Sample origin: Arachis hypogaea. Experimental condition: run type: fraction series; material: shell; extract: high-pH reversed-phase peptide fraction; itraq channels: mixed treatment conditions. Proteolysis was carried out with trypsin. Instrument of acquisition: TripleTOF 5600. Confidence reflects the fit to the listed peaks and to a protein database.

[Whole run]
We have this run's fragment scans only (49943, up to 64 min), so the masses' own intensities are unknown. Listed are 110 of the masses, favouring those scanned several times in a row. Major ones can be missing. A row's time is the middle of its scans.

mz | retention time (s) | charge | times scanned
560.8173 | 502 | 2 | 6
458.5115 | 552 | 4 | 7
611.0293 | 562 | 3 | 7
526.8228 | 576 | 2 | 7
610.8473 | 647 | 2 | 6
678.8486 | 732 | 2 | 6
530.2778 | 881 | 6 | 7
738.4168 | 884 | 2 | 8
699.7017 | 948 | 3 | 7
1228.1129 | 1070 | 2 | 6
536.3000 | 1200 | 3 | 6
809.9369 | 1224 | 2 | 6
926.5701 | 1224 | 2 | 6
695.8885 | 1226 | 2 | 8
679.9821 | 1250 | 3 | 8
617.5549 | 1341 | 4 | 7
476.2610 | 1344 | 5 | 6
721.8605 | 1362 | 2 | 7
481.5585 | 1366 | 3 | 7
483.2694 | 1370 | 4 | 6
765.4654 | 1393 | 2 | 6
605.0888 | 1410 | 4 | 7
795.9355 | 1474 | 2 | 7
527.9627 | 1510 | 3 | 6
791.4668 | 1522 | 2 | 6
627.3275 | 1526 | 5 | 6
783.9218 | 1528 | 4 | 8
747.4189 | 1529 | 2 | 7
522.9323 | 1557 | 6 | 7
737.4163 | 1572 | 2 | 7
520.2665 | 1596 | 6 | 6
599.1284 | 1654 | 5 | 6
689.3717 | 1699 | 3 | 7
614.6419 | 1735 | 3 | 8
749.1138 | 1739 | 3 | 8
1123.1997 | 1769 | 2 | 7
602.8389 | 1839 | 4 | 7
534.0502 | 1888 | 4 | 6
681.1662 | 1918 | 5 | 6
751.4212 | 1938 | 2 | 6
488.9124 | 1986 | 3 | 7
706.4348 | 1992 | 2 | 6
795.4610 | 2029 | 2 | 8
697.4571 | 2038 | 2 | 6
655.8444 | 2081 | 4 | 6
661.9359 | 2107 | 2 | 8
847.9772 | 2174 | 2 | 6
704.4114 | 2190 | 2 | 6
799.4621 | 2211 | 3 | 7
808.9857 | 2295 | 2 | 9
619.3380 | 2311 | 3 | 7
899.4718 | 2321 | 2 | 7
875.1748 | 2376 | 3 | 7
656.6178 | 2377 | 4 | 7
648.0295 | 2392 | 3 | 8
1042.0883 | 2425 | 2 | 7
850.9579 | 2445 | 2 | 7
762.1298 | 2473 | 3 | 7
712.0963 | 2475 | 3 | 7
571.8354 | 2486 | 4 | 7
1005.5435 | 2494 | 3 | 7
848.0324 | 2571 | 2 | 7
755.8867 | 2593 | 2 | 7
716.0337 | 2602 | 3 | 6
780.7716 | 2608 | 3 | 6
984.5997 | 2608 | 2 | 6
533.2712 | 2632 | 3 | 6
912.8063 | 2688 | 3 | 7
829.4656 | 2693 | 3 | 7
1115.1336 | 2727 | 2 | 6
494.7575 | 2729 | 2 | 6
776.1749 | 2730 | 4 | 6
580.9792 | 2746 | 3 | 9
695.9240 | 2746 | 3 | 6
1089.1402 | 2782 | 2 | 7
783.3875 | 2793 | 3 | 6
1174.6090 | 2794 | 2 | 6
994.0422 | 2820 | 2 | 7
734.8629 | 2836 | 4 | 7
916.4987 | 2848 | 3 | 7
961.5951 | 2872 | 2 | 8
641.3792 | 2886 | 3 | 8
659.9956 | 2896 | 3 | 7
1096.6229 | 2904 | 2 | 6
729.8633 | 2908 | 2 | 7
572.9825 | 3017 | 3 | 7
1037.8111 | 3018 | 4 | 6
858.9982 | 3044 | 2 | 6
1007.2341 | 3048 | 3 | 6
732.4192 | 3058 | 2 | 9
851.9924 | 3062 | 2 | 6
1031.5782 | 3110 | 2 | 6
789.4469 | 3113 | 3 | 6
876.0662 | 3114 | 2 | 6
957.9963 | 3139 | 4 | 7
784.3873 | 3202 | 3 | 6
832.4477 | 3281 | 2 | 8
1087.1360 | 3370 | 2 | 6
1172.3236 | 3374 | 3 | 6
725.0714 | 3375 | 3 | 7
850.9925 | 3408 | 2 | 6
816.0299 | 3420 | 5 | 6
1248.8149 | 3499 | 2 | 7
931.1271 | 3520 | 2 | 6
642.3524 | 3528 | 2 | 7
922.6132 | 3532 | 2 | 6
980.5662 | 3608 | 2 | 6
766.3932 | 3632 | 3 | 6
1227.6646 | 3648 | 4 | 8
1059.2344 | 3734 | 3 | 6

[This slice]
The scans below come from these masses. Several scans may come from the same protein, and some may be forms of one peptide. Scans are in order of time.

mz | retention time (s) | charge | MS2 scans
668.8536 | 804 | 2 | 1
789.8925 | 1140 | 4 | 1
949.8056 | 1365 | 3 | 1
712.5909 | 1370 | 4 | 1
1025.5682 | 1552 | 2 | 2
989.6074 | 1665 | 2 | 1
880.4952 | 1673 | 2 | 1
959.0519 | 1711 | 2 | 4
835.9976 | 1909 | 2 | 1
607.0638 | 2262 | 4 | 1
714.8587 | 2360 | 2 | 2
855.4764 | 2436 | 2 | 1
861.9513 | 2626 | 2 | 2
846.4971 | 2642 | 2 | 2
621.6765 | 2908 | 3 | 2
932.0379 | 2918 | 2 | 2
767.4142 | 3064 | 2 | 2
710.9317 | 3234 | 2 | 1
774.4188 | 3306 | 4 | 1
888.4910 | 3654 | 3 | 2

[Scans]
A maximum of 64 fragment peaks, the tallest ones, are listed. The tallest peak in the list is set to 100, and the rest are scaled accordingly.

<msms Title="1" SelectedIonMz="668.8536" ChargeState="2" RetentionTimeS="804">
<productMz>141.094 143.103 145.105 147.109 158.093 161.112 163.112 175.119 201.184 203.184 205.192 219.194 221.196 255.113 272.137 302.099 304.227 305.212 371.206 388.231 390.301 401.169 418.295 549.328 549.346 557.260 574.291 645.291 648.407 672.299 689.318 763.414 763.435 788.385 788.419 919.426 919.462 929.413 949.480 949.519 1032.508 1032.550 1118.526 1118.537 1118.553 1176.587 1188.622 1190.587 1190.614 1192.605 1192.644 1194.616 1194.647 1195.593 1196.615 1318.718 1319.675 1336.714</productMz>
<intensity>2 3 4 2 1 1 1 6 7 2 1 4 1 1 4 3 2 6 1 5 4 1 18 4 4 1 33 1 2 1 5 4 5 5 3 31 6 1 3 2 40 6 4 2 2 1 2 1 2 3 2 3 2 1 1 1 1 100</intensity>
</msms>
Likeliest peptide: (+304.21)-IMVDGEVNR - firm, 99%
Source protein: HMA domain-containing protein (Ahy_A03g016412, A0A445E352)
Peaks accounted for: 158.093 is y1-NH3+ | 175.119 is y1+ | 272.137 is y2-NH3+ | 302.099 is int. DGE | 305.212 is whole tag | 371.206 is y3-NH3+ | 388.231 is y3+ | 390.301 is a1+ | 418.295 is b1+ | 557.260 is y5-NH3+ | 574.291 is y5+ | 648.407 is b3+ | 672.299 is y6-NH3+ | 689.318 is y6+ | 763.435 is b4+ | 788.385 is y7+ | 919.426 is y8+ | 949.480 is b6+ | 1336.714 is p+

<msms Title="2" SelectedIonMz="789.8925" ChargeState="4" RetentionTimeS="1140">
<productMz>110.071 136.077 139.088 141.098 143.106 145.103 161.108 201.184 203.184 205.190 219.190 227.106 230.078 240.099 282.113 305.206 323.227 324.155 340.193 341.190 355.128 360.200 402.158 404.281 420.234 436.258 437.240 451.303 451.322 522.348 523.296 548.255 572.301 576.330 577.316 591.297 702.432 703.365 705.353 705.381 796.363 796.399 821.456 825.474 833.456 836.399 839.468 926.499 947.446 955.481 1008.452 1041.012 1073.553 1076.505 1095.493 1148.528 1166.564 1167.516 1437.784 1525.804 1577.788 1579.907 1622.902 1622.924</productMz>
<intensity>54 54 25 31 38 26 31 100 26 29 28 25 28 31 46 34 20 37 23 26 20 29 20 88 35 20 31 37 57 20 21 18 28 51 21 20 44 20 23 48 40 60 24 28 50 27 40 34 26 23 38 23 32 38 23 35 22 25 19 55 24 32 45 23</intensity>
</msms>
Likeliest peptide: (+304.21)-VGDEQNEGDGDGGPPELLFSHGGHK(+304.21) - good, 90%
Source protein: HMA domain-containing protein (Ahy_A03g016412, A0A445E352)
Peaks accounted for: 110.071 is imm(H) | 230.078 is int. GDG | 324.155 is int. PPE | 404.281 is b1+ | 437.240 is int. PPEL | 451.322 is y1+ | 576.330 is b3+ | 702.432 is y4+ | 705.381 is b4+ | 839.468 is y5+ | 926.499 is y6+ | 1041.012 is y18++ | 1076.505 is b7+ | 1622.902 is y12+

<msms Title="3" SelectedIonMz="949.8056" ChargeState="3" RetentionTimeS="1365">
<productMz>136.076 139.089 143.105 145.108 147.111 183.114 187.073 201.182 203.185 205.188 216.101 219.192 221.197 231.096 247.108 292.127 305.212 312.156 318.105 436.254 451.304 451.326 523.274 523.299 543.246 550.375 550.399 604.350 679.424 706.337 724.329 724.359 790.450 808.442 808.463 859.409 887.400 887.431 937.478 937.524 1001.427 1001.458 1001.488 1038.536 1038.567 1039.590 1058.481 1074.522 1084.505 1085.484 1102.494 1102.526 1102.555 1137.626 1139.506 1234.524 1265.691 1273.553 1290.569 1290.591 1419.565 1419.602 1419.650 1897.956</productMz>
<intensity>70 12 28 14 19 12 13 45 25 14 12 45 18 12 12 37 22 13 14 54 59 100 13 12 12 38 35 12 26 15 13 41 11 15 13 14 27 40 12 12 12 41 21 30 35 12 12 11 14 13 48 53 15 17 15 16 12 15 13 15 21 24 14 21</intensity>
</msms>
Likeliest peptide: (+304.21)-MSSNYNTMGEYQVTEEEVK(+304.21) - firm, 99%
Source protein: Bet v I/Major latex protein domain-containing protein (Ahy_B01g055601, A0A445AWN3)
Peaks accounted for: 136.076 is imm(Y) | 187.073 is int. GE | 231.096 is int. TE | 292.127 is int. YQ | 305.212 is whole tag | 436.254 is b1+ | 451.326 is y1+ | 679.424 is y3+ | 706.337 is b4-H2O+ | 724.359 is b4+ | 790.450 is y4-H2O+ | 808.463 is y4+ | 887.431 is b5+ | 937.524 is y5+ | 1001.458 is b6+ | 1038.567 is y6+ | 1074.522 is a7+ | 1084.505 is b7-H2O+ | 1085.484 is b7-NH3+ | 1102.526 is b7+ | 1137.626 is y7+ | 1265.691 is y8+ | 1273.553 is b9-NH3+ | 1290.569 is b9+ | 1419.602 is b10+

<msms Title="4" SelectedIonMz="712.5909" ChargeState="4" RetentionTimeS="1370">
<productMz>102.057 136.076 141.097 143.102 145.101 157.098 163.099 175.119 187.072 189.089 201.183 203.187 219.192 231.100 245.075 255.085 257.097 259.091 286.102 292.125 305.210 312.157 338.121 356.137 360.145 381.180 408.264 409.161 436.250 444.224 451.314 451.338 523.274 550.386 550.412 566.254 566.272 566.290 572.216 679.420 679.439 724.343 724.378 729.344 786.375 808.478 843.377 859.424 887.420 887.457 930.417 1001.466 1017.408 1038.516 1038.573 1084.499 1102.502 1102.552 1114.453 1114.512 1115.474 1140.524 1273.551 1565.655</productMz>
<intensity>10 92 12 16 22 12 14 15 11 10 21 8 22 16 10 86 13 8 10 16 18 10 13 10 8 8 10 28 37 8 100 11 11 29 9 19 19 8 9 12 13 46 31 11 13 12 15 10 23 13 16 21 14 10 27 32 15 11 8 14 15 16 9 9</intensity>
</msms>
Same neutral mass as scan 3, in a different charge state and at about the same time. The peaks in common include that scan's b1+, b5+, b6+, b7+, y3+, y4+ and y6+.
Likeliest peptide: (+304.21)-MSSNYNTMGEYQVTEEEVK(+304.21) - firm, 99%
Source protein: Bet v I/Major latex protein domain-containing protein (Ahy_B01g055601, A0A445AWN3)
Peaks accounted for: 136.076 is imm(Y) | 305.210 is whole tag | 408.264 is a1+ | 436.250 is b1+ | 451.314 is y1+ | 550.386 is y2+ | 679.439 is y3+ | 808.478 is y4+ | 859.424 is a5+ | 887.420 is b5+ | 1001.466 is b6+ | 1038.573 is y6+ | 1084.499 is b7-H2O+ | 1102.502 is b7+ | 1273.551 is b9-NH3+ | 1565.655 is b11-NH3+

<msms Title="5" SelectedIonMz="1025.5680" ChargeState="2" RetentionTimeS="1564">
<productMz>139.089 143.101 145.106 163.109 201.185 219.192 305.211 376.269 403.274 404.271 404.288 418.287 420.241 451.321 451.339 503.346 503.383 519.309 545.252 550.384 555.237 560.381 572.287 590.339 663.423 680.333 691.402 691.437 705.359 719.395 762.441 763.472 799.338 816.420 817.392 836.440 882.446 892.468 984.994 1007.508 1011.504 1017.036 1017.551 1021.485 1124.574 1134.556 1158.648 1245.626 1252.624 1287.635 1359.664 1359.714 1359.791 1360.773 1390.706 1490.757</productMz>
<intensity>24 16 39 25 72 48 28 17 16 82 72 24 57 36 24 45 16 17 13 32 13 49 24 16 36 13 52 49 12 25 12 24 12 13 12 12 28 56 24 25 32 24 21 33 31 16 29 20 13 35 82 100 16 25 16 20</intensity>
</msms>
Likeliest peptide: (+304.21)-VVGMPQLEGSSALSNTR - good, 90%
Source protein: Uncharacterized protein (Ahy_B03g062459, A0A444ZUC3)
Peaks accounted for: 305.211 is whole tag | 404.288 is b1+ | 503.346 is b2+ | 560.381 is b3+ | 680.333 is y13++ | 691.402 is b4+ | 1017.036 is p-NH3++ | 1021.485 is y10+ | 1134.556 is y11+ | 1158.648 is b8+ | 1245.626 is y12-NH3+ | 1359.664 is y13+

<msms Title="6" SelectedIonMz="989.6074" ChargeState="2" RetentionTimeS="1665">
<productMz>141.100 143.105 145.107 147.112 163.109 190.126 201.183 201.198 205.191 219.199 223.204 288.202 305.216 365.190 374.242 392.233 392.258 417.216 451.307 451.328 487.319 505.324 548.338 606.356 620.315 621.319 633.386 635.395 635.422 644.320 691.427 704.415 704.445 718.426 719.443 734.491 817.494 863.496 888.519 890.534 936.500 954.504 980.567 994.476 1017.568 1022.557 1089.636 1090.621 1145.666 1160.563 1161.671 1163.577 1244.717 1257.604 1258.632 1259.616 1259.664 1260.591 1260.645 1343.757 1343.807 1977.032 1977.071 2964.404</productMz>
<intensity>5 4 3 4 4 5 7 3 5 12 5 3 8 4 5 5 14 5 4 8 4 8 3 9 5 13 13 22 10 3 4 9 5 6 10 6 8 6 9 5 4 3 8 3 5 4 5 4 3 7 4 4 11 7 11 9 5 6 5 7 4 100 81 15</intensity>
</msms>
Likeliest peptide: (+304.21)-SIQALAEAGVVPSK(+304.21) - firm, 99%
Source protein: SLH domain-containing protein (Ahy_B05g076562, A0A444Z3W4)
Peaks accounted for: 451.307 is y1+ | 487.319 is b2-H2O+ | 505.324 is b2+ | 633.386 is b3+ | 635.395 is y3+ | 704.415 is b4+ | 817.494 is b5+ | 980.567 is p-H2O++ | 1017.568 is b7+ | 1090.621 is y8+ | 1145.666 is b9+ | 1161.671 is y9+ | 1244.717 is b10+ | 1343.807 is b11+

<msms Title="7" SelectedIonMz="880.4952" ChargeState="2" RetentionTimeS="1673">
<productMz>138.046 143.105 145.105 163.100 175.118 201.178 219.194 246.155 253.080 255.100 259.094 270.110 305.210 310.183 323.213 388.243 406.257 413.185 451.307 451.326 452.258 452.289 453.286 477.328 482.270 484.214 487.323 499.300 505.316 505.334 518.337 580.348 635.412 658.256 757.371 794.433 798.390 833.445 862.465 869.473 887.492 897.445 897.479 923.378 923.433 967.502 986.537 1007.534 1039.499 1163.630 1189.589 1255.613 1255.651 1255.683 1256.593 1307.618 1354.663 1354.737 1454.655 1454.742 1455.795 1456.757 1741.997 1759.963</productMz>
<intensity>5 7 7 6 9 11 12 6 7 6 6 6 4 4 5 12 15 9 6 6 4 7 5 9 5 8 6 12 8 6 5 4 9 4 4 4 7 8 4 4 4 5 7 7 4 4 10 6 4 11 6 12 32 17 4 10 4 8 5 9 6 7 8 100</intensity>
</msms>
Likeliest peptide: (+304.21)-TVPGDVSAMVPGGIR - fair, 75%
Source protein: Serine hydroxymethyltransferase (Ahy_A03g011220, A0A445DQ57), if the peptide is right
Peaks accounted for: 175.118 is y1+ | 270.110 is int. PGD | 406.257 is b1+ | 477.328 is a2+ | 482.270 is y5-NH3+ | 487.323 is b2-H2O+ | 499.300 is y5+ | 505.334 is b2+ | 869.473 is y9-H2O+ | 887.492 is y9+ | 986.537 is y10+ | 1255.651 is y13+ | 1354.737 is y14+ | 1454.742 is b13-H2O+ | 1759.963 is p+

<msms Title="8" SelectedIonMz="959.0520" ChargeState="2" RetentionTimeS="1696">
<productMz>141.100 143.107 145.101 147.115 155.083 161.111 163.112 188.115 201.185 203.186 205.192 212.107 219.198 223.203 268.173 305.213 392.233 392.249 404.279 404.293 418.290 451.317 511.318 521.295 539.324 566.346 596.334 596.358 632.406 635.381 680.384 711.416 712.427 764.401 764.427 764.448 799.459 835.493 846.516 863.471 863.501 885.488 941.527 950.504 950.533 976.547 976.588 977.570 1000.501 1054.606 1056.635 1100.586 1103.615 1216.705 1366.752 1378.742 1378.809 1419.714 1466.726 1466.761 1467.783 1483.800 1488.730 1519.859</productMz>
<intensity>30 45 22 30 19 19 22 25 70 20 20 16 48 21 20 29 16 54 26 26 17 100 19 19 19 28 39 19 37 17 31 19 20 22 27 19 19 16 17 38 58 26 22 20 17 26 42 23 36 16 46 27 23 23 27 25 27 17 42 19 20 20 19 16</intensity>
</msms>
Likeliest peptide: (+304.21)-SFGPAVIFNNDK(+304.21) - firm, 99%
Source protein: Aquaporin (Ahy_B08g094080, A0A444Y824)
Peaks accounted for: 305.213 is whole tag | 392.249 is b1+ | 451.317 is y1+ | 511.318 is a2+ | 521.295 is b2-H2O+ | 566.346 is y2+ | 596.334 is b3+ | 680.384 is y3+ | 764.427 is b5+ | 863.501 is b6+ | 950.533 is p-NH3++ | 976.588 is b7+ | 1378.742 is y10+ | 1466.761 is b11+

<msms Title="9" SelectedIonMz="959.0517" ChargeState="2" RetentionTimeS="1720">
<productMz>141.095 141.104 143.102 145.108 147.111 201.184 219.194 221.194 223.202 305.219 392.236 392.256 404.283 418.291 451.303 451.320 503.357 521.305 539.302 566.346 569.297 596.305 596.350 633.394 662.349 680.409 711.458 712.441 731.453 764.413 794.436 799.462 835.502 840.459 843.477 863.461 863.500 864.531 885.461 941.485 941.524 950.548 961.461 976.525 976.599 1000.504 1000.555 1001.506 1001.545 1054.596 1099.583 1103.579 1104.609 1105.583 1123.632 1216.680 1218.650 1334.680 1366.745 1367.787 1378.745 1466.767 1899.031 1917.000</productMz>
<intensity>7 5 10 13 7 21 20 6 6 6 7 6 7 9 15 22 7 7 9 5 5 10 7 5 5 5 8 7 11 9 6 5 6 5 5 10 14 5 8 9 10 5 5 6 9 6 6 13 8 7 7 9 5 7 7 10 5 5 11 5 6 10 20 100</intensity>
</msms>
Same precursor as scan 8 and at about the same time. Recurring here: that scan's b5+, b6+, b11+, y1+, y2+ and y10+.
Likeliest peptide: (+304.21)-SFGPAVIFNNDK(+304.21) - firm, 99%
Source protein: Aquaporin (Ahy_B08g094080, A0A444Y824)
Peaks accounted for: 451.320 is y1+ | 521.305 is b2-H2O+ | 539.302 is b2+ | 566.346 is y2+ | 764.413 is b5+ | 794.436 is y4+ | 835.502 is a6+ | 863.500 is b6+ | 941.485 is y5+ | 1054.596 is y6+ | 1123.632 is b8+ | 1334.680 is b10-NH3+ | 1378.745 is y10+ | 1466.767 is b11+

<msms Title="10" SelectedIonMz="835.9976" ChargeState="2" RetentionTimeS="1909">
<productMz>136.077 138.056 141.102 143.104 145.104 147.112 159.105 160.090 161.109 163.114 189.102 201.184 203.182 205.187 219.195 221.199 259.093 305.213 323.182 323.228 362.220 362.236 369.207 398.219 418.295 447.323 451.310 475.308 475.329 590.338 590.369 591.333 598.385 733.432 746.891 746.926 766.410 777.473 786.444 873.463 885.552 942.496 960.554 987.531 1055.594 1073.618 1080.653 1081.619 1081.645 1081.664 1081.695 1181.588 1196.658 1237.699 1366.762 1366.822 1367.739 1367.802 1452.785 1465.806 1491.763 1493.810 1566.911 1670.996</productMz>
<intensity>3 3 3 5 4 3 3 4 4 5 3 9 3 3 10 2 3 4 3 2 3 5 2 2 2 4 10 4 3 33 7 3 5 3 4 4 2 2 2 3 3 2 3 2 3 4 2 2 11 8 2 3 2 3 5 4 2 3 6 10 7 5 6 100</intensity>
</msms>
Likeliest peptide: (+304.21)-GLDPVSSIFK(+304.21) - good, 95%
Source protein: Cullin-1 (Ahy_B01g055711, A0A445AWW2)
Peaks accounted for: 305.213 is whole tag | 362.236 is b1+ | 447.323 is a2+ | 451.310 is y1+ | 590.338 is b3+ | 598.385 is y2+ | 885.552 is y5+ | 1055.594 is b8-H2O+ | 1073.618 is b8+ | 1081.664 is y7+ | 1670.996 is p+

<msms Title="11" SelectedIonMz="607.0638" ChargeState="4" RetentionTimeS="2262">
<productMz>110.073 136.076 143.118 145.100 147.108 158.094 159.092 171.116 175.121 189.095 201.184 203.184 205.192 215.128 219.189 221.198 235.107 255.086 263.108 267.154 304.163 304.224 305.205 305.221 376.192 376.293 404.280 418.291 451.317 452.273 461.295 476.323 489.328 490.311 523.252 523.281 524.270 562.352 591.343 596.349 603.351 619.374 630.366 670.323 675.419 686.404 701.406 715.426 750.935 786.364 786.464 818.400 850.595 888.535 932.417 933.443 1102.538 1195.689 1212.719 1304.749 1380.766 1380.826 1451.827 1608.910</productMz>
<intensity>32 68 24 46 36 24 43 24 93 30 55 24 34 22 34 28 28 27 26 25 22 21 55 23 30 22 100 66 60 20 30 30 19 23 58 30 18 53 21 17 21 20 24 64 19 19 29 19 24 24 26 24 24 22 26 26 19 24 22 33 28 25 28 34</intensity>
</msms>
Likeliest peptide: (+304.21)-IK(+304.21)ETDQGIDFFFSNR - firm, 99%
Source protein: 60S ribosomal export protein NMD3 (Ahy_A03g011276, A0A445DQ92)
Peaks accounted for: 158.094 is y1-NH3+ | 175.121 is y1+ | 376.192 is y3+ | 418.291 is b1+ | 523.252 is y4+ | 670.323 is y5+ | 850.595 is b2+ | 932.417 is y7+ | 1102.538 is y9+ | 1608.910 is b9+

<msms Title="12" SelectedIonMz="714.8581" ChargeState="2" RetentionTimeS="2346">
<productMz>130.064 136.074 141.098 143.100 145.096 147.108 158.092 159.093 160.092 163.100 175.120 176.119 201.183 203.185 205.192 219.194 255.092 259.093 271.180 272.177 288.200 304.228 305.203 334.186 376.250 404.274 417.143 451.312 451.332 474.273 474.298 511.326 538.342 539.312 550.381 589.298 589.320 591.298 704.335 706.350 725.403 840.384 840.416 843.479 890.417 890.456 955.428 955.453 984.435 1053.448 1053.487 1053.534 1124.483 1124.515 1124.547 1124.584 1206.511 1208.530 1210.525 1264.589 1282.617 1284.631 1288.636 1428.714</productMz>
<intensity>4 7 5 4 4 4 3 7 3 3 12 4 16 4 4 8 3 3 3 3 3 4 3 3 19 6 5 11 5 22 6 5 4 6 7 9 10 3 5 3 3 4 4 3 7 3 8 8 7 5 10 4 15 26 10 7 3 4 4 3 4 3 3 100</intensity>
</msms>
Likeliest peptide: (+304.21)-AYWDDWLR - firm, 99%
Source protein: Alpha-1,3-mannosyl-glycoprotein 2-beta-N-acetylglucosaminyltransferase (Ahy_A01g004703, A0A445EWX8)
Peaks accounted for: 136.074 is imm(Y) | 158.092 is y1-NH3+ | 159.093 is imm(W) | 175.120 is y1+ | 271.180 is y2-NH3+ | 288.200 is y2+ | 376.250 is b1+ | 417.143 is int. WDD | 474.273 is y3+ | 511.326 is a2+ | 539.312 is b2+ | 589.320 is y4+ | 704.335 is y5+ | 706.350 is p-NH3++ | 725.403 is b3+ | 840.416 is b4+ | 890.417 is y6+ | 955.453 is b5+ | 1053.487 is y7+ | 1428.714 is p+

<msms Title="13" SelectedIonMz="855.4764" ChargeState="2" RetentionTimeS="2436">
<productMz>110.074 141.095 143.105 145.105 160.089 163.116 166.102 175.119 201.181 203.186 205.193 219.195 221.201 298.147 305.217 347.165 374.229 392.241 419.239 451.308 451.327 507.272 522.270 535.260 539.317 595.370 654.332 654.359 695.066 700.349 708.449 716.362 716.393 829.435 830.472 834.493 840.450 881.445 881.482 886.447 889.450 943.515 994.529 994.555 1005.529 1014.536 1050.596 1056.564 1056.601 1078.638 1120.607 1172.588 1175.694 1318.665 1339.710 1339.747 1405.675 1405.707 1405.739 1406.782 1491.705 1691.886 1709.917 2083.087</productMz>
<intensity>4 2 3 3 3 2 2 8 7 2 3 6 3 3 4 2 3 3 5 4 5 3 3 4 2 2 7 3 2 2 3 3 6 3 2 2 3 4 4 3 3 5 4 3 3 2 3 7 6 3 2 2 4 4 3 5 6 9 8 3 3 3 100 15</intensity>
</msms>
Likeliest peptide: (+304.21)-SFDLNLPAEMIR - good, 85%
Source protein: Cullin-1 (Ahy_B01g055711, A0A445AWW2)
Peaks accounted for: 175.119 is y1+ | 392.241 is b1+ | 419.239 is y3+ | 539.317 is b2+ | 654.332 is b3+ | 716.362 is y6+ | 881.482 is b5+ | 943.515 is y8+ | 994.555 is b6+ | 1056.601 is y9+ | 1318.665 is y11+ | 1405.707 is b10-NH3+ | 1709.917 is p+

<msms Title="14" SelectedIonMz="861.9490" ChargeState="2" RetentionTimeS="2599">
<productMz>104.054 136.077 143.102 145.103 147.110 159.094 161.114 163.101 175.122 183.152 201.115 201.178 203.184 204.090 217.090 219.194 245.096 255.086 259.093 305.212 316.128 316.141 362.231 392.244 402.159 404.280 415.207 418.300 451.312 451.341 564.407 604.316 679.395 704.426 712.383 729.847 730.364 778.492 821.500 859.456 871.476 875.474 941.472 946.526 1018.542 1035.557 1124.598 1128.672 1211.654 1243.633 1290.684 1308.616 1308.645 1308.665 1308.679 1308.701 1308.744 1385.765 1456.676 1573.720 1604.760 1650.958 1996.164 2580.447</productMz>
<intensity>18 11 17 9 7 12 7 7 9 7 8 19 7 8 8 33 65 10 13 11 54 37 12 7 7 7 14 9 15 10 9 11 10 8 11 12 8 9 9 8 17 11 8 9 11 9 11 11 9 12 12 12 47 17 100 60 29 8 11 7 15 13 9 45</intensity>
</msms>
Likeliest peptide: (+42.01)-AMAVPSSSESLVFTVR - good, 90%
Source protein: Benzyl alcohol O-benzoyltransferase (Ahy_A08g040543, A0A445BZV8)
Peaks accounted for: 104.054 is imm(M) | 175.122 is y1+ | 245.096 is b2+ | 316.128 is b3+ | 415.207 is b4+ | 821.500 is y7+ | 1124.598 is y10+ | 1290.684 is y12-H2O+ | 1308.679 is y12+

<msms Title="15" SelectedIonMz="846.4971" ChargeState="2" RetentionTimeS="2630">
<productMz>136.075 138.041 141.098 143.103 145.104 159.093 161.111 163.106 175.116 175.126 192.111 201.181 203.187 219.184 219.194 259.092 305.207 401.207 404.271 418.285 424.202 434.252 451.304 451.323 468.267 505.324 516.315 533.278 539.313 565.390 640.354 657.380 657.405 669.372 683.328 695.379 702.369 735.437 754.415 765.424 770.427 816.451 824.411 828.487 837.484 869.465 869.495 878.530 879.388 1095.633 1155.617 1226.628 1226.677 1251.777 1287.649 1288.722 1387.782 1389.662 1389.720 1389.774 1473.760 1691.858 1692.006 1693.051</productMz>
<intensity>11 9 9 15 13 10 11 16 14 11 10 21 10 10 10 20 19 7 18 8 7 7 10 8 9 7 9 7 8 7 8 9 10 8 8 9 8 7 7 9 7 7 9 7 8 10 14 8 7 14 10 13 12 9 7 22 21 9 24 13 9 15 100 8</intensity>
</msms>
Likeliest peptide: (+304.21)-VTSTALLGELIDR - good, 90%
Source protein: Phthiocerol/phthiodiolone dimycocerosyl transferase C-terminal domain-containing protein (Ahy_A02g005635, A0A445E7G4)
Peaks accounted for: 175.116 is y1+ | 305.207 is whole tag | 404.271 is b1+ | 505.324 is b2+ | 516.315 is y4+ | 702.369 is y6+ | 837.484 is p-H2O++ | 1288.722 is y12+

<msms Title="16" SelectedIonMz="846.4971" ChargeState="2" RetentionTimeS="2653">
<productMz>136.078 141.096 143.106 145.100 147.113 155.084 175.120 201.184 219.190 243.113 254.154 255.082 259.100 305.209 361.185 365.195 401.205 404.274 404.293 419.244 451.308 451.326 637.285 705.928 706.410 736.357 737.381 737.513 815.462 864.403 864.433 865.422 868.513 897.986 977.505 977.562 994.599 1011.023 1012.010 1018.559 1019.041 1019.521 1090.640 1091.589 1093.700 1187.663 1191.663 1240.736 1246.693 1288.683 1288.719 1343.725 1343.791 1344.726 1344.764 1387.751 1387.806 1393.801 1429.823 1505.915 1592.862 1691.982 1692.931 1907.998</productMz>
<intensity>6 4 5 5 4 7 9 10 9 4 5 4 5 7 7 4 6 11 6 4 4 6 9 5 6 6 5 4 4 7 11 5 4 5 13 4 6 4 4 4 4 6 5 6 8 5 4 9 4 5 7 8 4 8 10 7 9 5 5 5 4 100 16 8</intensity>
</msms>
Same precursor as scan 15 and at about the same time. The peaks in common include scan 15's b1+, y1+ and y12+.
Likeliest peptide: (+304.21)-VTSTALLGELIDR - good, 90%
Source protein: Phthiocerol/phthiodiolone dimycocerosyl transferase C-terminal domain-containing protein (Ahy_A02g005635, A0A445E7G4)
Peaks accounted for: 175.120 is y1+ | 404.274 is b1+ | 815.462 is y7+ | 1187.663 is y11+ | 1288.719 is y12+ | 1691.982 is p+

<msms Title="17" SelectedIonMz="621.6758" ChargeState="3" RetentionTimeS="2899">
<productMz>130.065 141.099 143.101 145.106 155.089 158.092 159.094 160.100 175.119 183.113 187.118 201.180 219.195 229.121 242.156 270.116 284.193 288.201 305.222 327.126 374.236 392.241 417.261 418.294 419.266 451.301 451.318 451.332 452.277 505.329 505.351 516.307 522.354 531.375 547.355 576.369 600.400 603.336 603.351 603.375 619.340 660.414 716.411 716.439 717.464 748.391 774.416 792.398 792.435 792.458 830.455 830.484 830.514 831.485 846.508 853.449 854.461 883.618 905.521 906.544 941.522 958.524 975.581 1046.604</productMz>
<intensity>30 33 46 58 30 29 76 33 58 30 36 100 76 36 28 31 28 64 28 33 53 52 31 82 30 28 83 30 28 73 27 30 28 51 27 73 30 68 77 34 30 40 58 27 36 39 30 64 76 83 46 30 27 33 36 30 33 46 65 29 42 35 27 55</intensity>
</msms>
Likeliest peptide: (+304.21)-SLATDLQNLSVELR - firm, 99%
Source protein: t-SNARE coiled-coil homology domain-containing protein (Ahy_B09g096365, A0A444XK80)
Peaks accounted for: 158.092 is y1-NH3+ | 175.119 is y1+ | 288.201 is y2+ | 392.241 is b1+ | 505.329 is b2+ | 516.307 is y4+ | 576.369 is b3+ | 603.351 is y5+ | 716.439 is y6+ | 774.416 is b5-H2O+ | 792.435 is b5+ | 830.484 is y7+ | 905.521 is b6+ | 941.522 is y8-NH3+ | 958.524 is y8+

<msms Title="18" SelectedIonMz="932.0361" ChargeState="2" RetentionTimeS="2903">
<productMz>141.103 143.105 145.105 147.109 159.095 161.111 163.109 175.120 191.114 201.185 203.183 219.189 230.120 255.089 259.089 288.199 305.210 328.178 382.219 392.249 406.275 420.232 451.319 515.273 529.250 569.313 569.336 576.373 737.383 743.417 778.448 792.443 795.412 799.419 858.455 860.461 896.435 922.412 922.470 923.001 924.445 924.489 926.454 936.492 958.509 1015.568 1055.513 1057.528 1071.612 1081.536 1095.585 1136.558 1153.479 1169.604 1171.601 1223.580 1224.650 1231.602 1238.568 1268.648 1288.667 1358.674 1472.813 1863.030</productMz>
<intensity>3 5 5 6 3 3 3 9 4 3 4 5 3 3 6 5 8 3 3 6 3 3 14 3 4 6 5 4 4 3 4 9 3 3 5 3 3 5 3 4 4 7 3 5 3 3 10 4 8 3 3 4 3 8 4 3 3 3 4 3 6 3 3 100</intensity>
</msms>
Same neutral mass as scan 17, in a different charge state and at about the same time. Recurring here: that scan's b1+, b3+, b5+, y1+ and y2+.
Likeliest peptide: (+304.21)-SLATDLQNLSVELR - good, 90%
Source protein: t-SNARE coiled-coil homology domain-containing protein (Ahy_B09g096365, A0A444XK80)
Peaks accounted for: 175.120 is y1+ | 288.199 is y2+ | 392.249 is b1+ | 576.373 is b3+ | 792.443 is b5+ | 1015.568 is b7-H2O+ | 1071.612 is y9+ | 1169.604 is y10-NH3+

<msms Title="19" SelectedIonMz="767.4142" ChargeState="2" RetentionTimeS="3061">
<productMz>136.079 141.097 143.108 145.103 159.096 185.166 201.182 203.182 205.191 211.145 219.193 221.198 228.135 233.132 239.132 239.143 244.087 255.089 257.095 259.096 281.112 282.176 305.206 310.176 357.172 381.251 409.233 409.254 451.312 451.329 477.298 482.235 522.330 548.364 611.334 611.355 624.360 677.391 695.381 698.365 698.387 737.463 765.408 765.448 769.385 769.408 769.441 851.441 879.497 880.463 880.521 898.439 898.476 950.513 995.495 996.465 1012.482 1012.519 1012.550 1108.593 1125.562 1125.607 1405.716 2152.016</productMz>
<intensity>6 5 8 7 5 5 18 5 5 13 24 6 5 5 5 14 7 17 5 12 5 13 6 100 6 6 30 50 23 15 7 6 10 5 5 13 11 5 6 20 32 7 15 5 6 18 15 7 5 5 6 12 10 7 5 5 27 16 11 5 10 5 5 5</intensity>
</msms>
Likeliest peptide: unidentified

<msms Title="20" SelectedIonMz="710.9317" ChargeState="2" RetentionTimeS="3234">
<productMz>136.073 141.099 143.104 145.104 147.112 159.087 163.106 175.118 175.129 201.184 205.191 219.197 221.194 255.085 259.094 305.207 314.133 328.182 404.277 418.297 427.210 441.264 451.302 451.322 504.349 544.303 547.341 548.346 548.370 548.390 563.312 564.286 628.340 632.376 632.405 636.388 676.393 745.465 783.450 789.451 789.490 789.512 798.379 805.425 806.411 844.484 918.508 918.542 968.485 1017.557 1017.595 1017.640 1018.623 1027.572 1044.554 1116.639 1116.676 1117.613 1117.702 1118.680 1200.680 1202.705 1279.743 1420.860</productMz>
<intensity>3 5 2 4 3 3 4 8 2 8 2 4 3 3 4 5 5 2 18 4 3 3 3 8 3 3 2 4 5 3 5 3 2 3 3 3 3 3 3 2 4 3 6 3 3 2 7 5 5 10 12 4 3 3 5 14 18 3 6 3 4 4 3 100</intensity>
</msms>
Likeliest peptide: (+304.21)-VVELISSTLR - good, 90%
Source protein: P-type Ca(2+) transporter (Ahy_A06g026061, A0A445CJB1)
Peaks accounted for: 175.118 is y1+ | 404.277 is b1+ | 563.312 is y5+ | 676.393 is y6+ | 745.465 is b4+ | 789.490 is y7+ | 918.542 is y8+ | 1017.595 is y9+ | 1420.860 is p+
Likely interfering peptide: (+304.21)-IEEELGSVAVYAGANFR/3 at m/z 710.37, with 547.341 is b2+ | 564.286 is y5+ | 805.425 is b4+ | 918.508 is b5+ | 968.485 is y9+

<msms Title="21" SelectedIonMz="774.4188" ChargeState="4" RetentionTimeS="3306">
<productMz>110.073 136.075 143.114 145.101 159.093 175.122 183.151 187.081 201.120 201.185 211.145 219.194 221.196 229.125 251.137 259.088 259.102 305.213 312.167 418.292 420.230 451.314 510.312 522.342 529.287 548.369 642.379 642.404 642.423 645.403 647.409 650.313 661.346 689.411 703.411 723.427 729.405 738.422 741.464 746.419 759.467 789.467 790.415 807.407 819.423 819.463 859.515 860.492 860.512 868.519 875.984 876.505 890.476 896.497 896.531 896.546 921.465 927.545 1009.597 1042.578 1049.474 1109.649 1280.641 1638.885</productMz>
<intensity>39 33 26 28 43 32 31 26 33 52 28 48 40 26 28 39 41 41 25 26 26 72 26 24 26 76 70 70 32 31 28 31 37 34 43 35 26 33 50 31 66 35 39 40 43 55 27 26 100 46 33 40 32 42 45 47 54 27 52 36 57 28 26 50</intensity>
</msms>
Likeliest peptide: (+304.21)-IVQNHIPIWIFSGDQDSVVPLLGSR - good, 90%
Source protein: Carboxypeptidase (Ahy_A06g030148, A0A445CVC4)
Peaks accounted for: 110.073 is imm(H) | 159.093 is imm(W) | 175.122 is y1+ | 305.213 is whole tag | 418.292 is b1+ | 642.404 is y6+ | 703.411 is b9++ | 741.464 is y7+ | 759.467 is b4+ | 896.531 is b5+ | 927.545 is y9+ | 1009.597 is b6+ | 1042.578 is y10+

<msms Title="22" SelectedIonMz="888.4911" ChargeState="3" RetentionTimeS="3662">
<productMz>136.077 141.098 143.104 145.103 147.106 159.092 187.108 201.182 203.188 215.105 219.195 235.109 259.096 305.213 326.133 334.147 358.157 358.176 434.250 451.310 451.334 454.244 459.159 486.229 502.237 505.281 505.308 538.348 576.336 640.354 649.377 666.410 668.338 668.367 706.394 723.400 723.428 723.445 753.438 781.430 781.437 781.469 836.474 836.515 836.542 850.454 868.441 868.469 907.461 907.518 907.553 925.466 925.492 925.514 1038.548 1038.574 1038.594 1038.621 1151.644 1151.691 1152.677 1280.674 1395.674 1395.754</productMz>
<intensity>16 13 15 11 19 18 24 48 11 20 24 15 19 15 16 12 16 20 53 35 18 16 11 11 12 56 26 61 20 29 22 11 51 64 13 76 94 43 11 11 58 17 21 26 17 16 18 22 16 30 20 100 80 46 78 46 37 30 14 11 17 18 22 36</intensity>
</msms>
Likeliest peptide: (+304.21)-EAYLSGLLEDVDFALGQSK(+304.21) - firm, 99%
Source protein: Purple acid phosphatase (Ahy_B03g061944, A0A444ZSJ4)
Peaks accounted for: 136.077 is imm(Y) | 305.213 is whole tag | 358.157 is int. LED | 434.250 is b1+ | 451.310 is y1+ | 538.348 is y2+ | 640.354 is a3+ | 649.377 is y3-NH3+ | 666.410 is y3+ | 668.367 is b3+ | 706.394 is y4-NH3+ | 723.428 is y4+ | 753.438 is a4+ | 781.437 is b4+ | 836.515 is y5+ | 850.454 is b5-H2O+ | 868.469 is b5+ | 907.553 is y6+ | 925.492 is b6+ | 1038.574 is b7+ | 1151.644 is b8+ | 1395.754 is b10+

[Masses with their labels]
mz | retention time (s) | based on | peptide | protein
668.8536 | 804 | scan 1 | (+304.21)-IMVDGEVNR | HMA domain-containing protein (A0A445E352)
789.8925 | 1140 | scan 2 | (+304.21)-VGDEQNEGDGDGGPPELLFSHGGHK(+304.21) | HMA domain-containing protein (A0A445E352)
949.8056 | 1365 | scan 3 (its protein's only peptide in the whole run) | (+304.21)-MSSNYNTMGEYQVTEEEVK(+304.21) | Bet v I/Major latex protein domain-containing protein (A0A445AWN3) (rests on one peptide)
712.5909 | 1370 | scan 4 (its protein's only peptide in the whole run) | (+304.21)-MSSNYNTMGEYQVTEEEVK(+304.21) | Bet v I/Major latex protein domain-containing protein (A0A445AWN3) (rests on one peptide)
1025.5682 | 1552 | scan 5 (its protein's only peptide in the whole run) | (+304.21)-VVGMPQLEGSSALSNTR | Uncharacterized protein (A0A444ZUC3) (rests on one peptide)
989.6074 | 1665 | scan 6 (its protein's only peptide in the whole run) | (+304.21)-SIQALAEAGVVPSK(+304.21) | SLH domain-containing protein (A0A444Z3W4) (rests on one peptide)
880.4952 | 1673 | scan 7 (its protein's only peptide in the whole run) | (+304.21)-TVPGDVSAMVPGGIR (uncertain) | Serine hydroxymethyltransferase (A0A445DQ57), if the peptide is right (rests on one peptide)
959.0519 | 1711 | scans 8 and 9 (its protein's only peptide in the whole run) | (+304.21)-SFGPAVIFNNDK(+304.21) | Aquaporin (A0A444Y824) (rests on one peptide)
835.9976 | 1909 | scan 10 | (+304.21)-GLDPVSSIFK(+304.21) | Cullin-1 (A0A445AWW2)
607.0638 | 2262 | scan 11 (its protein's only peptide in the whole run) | (+304.21)-IK(+304.21)ETDQGIDFFFSNR | 60S ribosomal export protein NMD3 (A0A445DQ92) (rests on one peptide)
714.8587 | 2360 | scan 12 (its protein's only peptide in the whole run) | (+304.21)-AYWDDWLR | Alpha-1,3-mannosyl-glycoprotein 2-beta-N-acetylglucosaminyltransferase (A0A445EWX8) (rests on one peptide)
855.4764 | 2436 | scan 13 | (+304.21)-SFDLNLPAEMIR | Cullin-1 (A0A445AWW2)
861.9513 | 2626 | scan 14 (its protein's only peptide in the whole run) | (+42.01)-AMAVPSSSESLVFTVR | Benzyl alcohol O-benzoyltransferase (A0A445BZV8) (rests on one peptide)
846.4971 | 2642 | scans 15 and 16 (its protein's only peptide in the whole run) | (+304.21)-VTSTALLGELIDR | Phthiocerol/phthiodiolone dimycocerosyl transferase C-terminal domain-containing protein (A0A445E7G4) (rests on one peptide)
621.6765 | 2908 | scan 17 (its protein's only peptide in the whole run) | (+304.21)-SLATDLQNLSVELR | t-SNARE coiled-coil homology domain-containing protein (A0A444XK80) (rests on one peptide)
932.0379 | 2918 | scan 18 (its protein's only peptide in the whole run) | (+304.21)-SLATDLQNLSVELR | t-SNARE coiled-coil homology domain-containing protein (A0A444XK80) (rests on one peptide)
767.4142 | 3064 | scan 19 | unknown | -
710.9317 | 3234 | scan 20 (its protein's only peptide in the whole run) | (+304.21)-VVELISSTLR | P-type Ca(2+) transporter (A0A445CJB1) (rests on one peptide)
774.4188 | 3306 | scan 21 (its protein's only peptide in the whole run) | (+304.21)-IVQNHIPIWIFSGDQDSVVPLLGSR | Carboxypeptidase (A0A445CVC4) (rests on one peptide)
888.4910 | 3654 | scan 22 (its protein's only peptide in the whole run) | (+304.21)-EAYLSGLLEDVDFALGQSK(+304.21) | Purple acid phosphatase (A0A444ZSJ4) (rests on one peptide)

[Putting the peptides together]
- Scans 1 and 2: 2 peptides of HMA domain-containing protein (Ahy_A03g016412, A0A445E352). These scans cover residues 306-314 and 530-554 of its 605 residues.
- Scans 10 and 13: 2 peptides of Cullin-1 (Ahy_B01g055711, A0A445AWW2). These scans cover residues 299-308 and 525-536 of its 744 residues.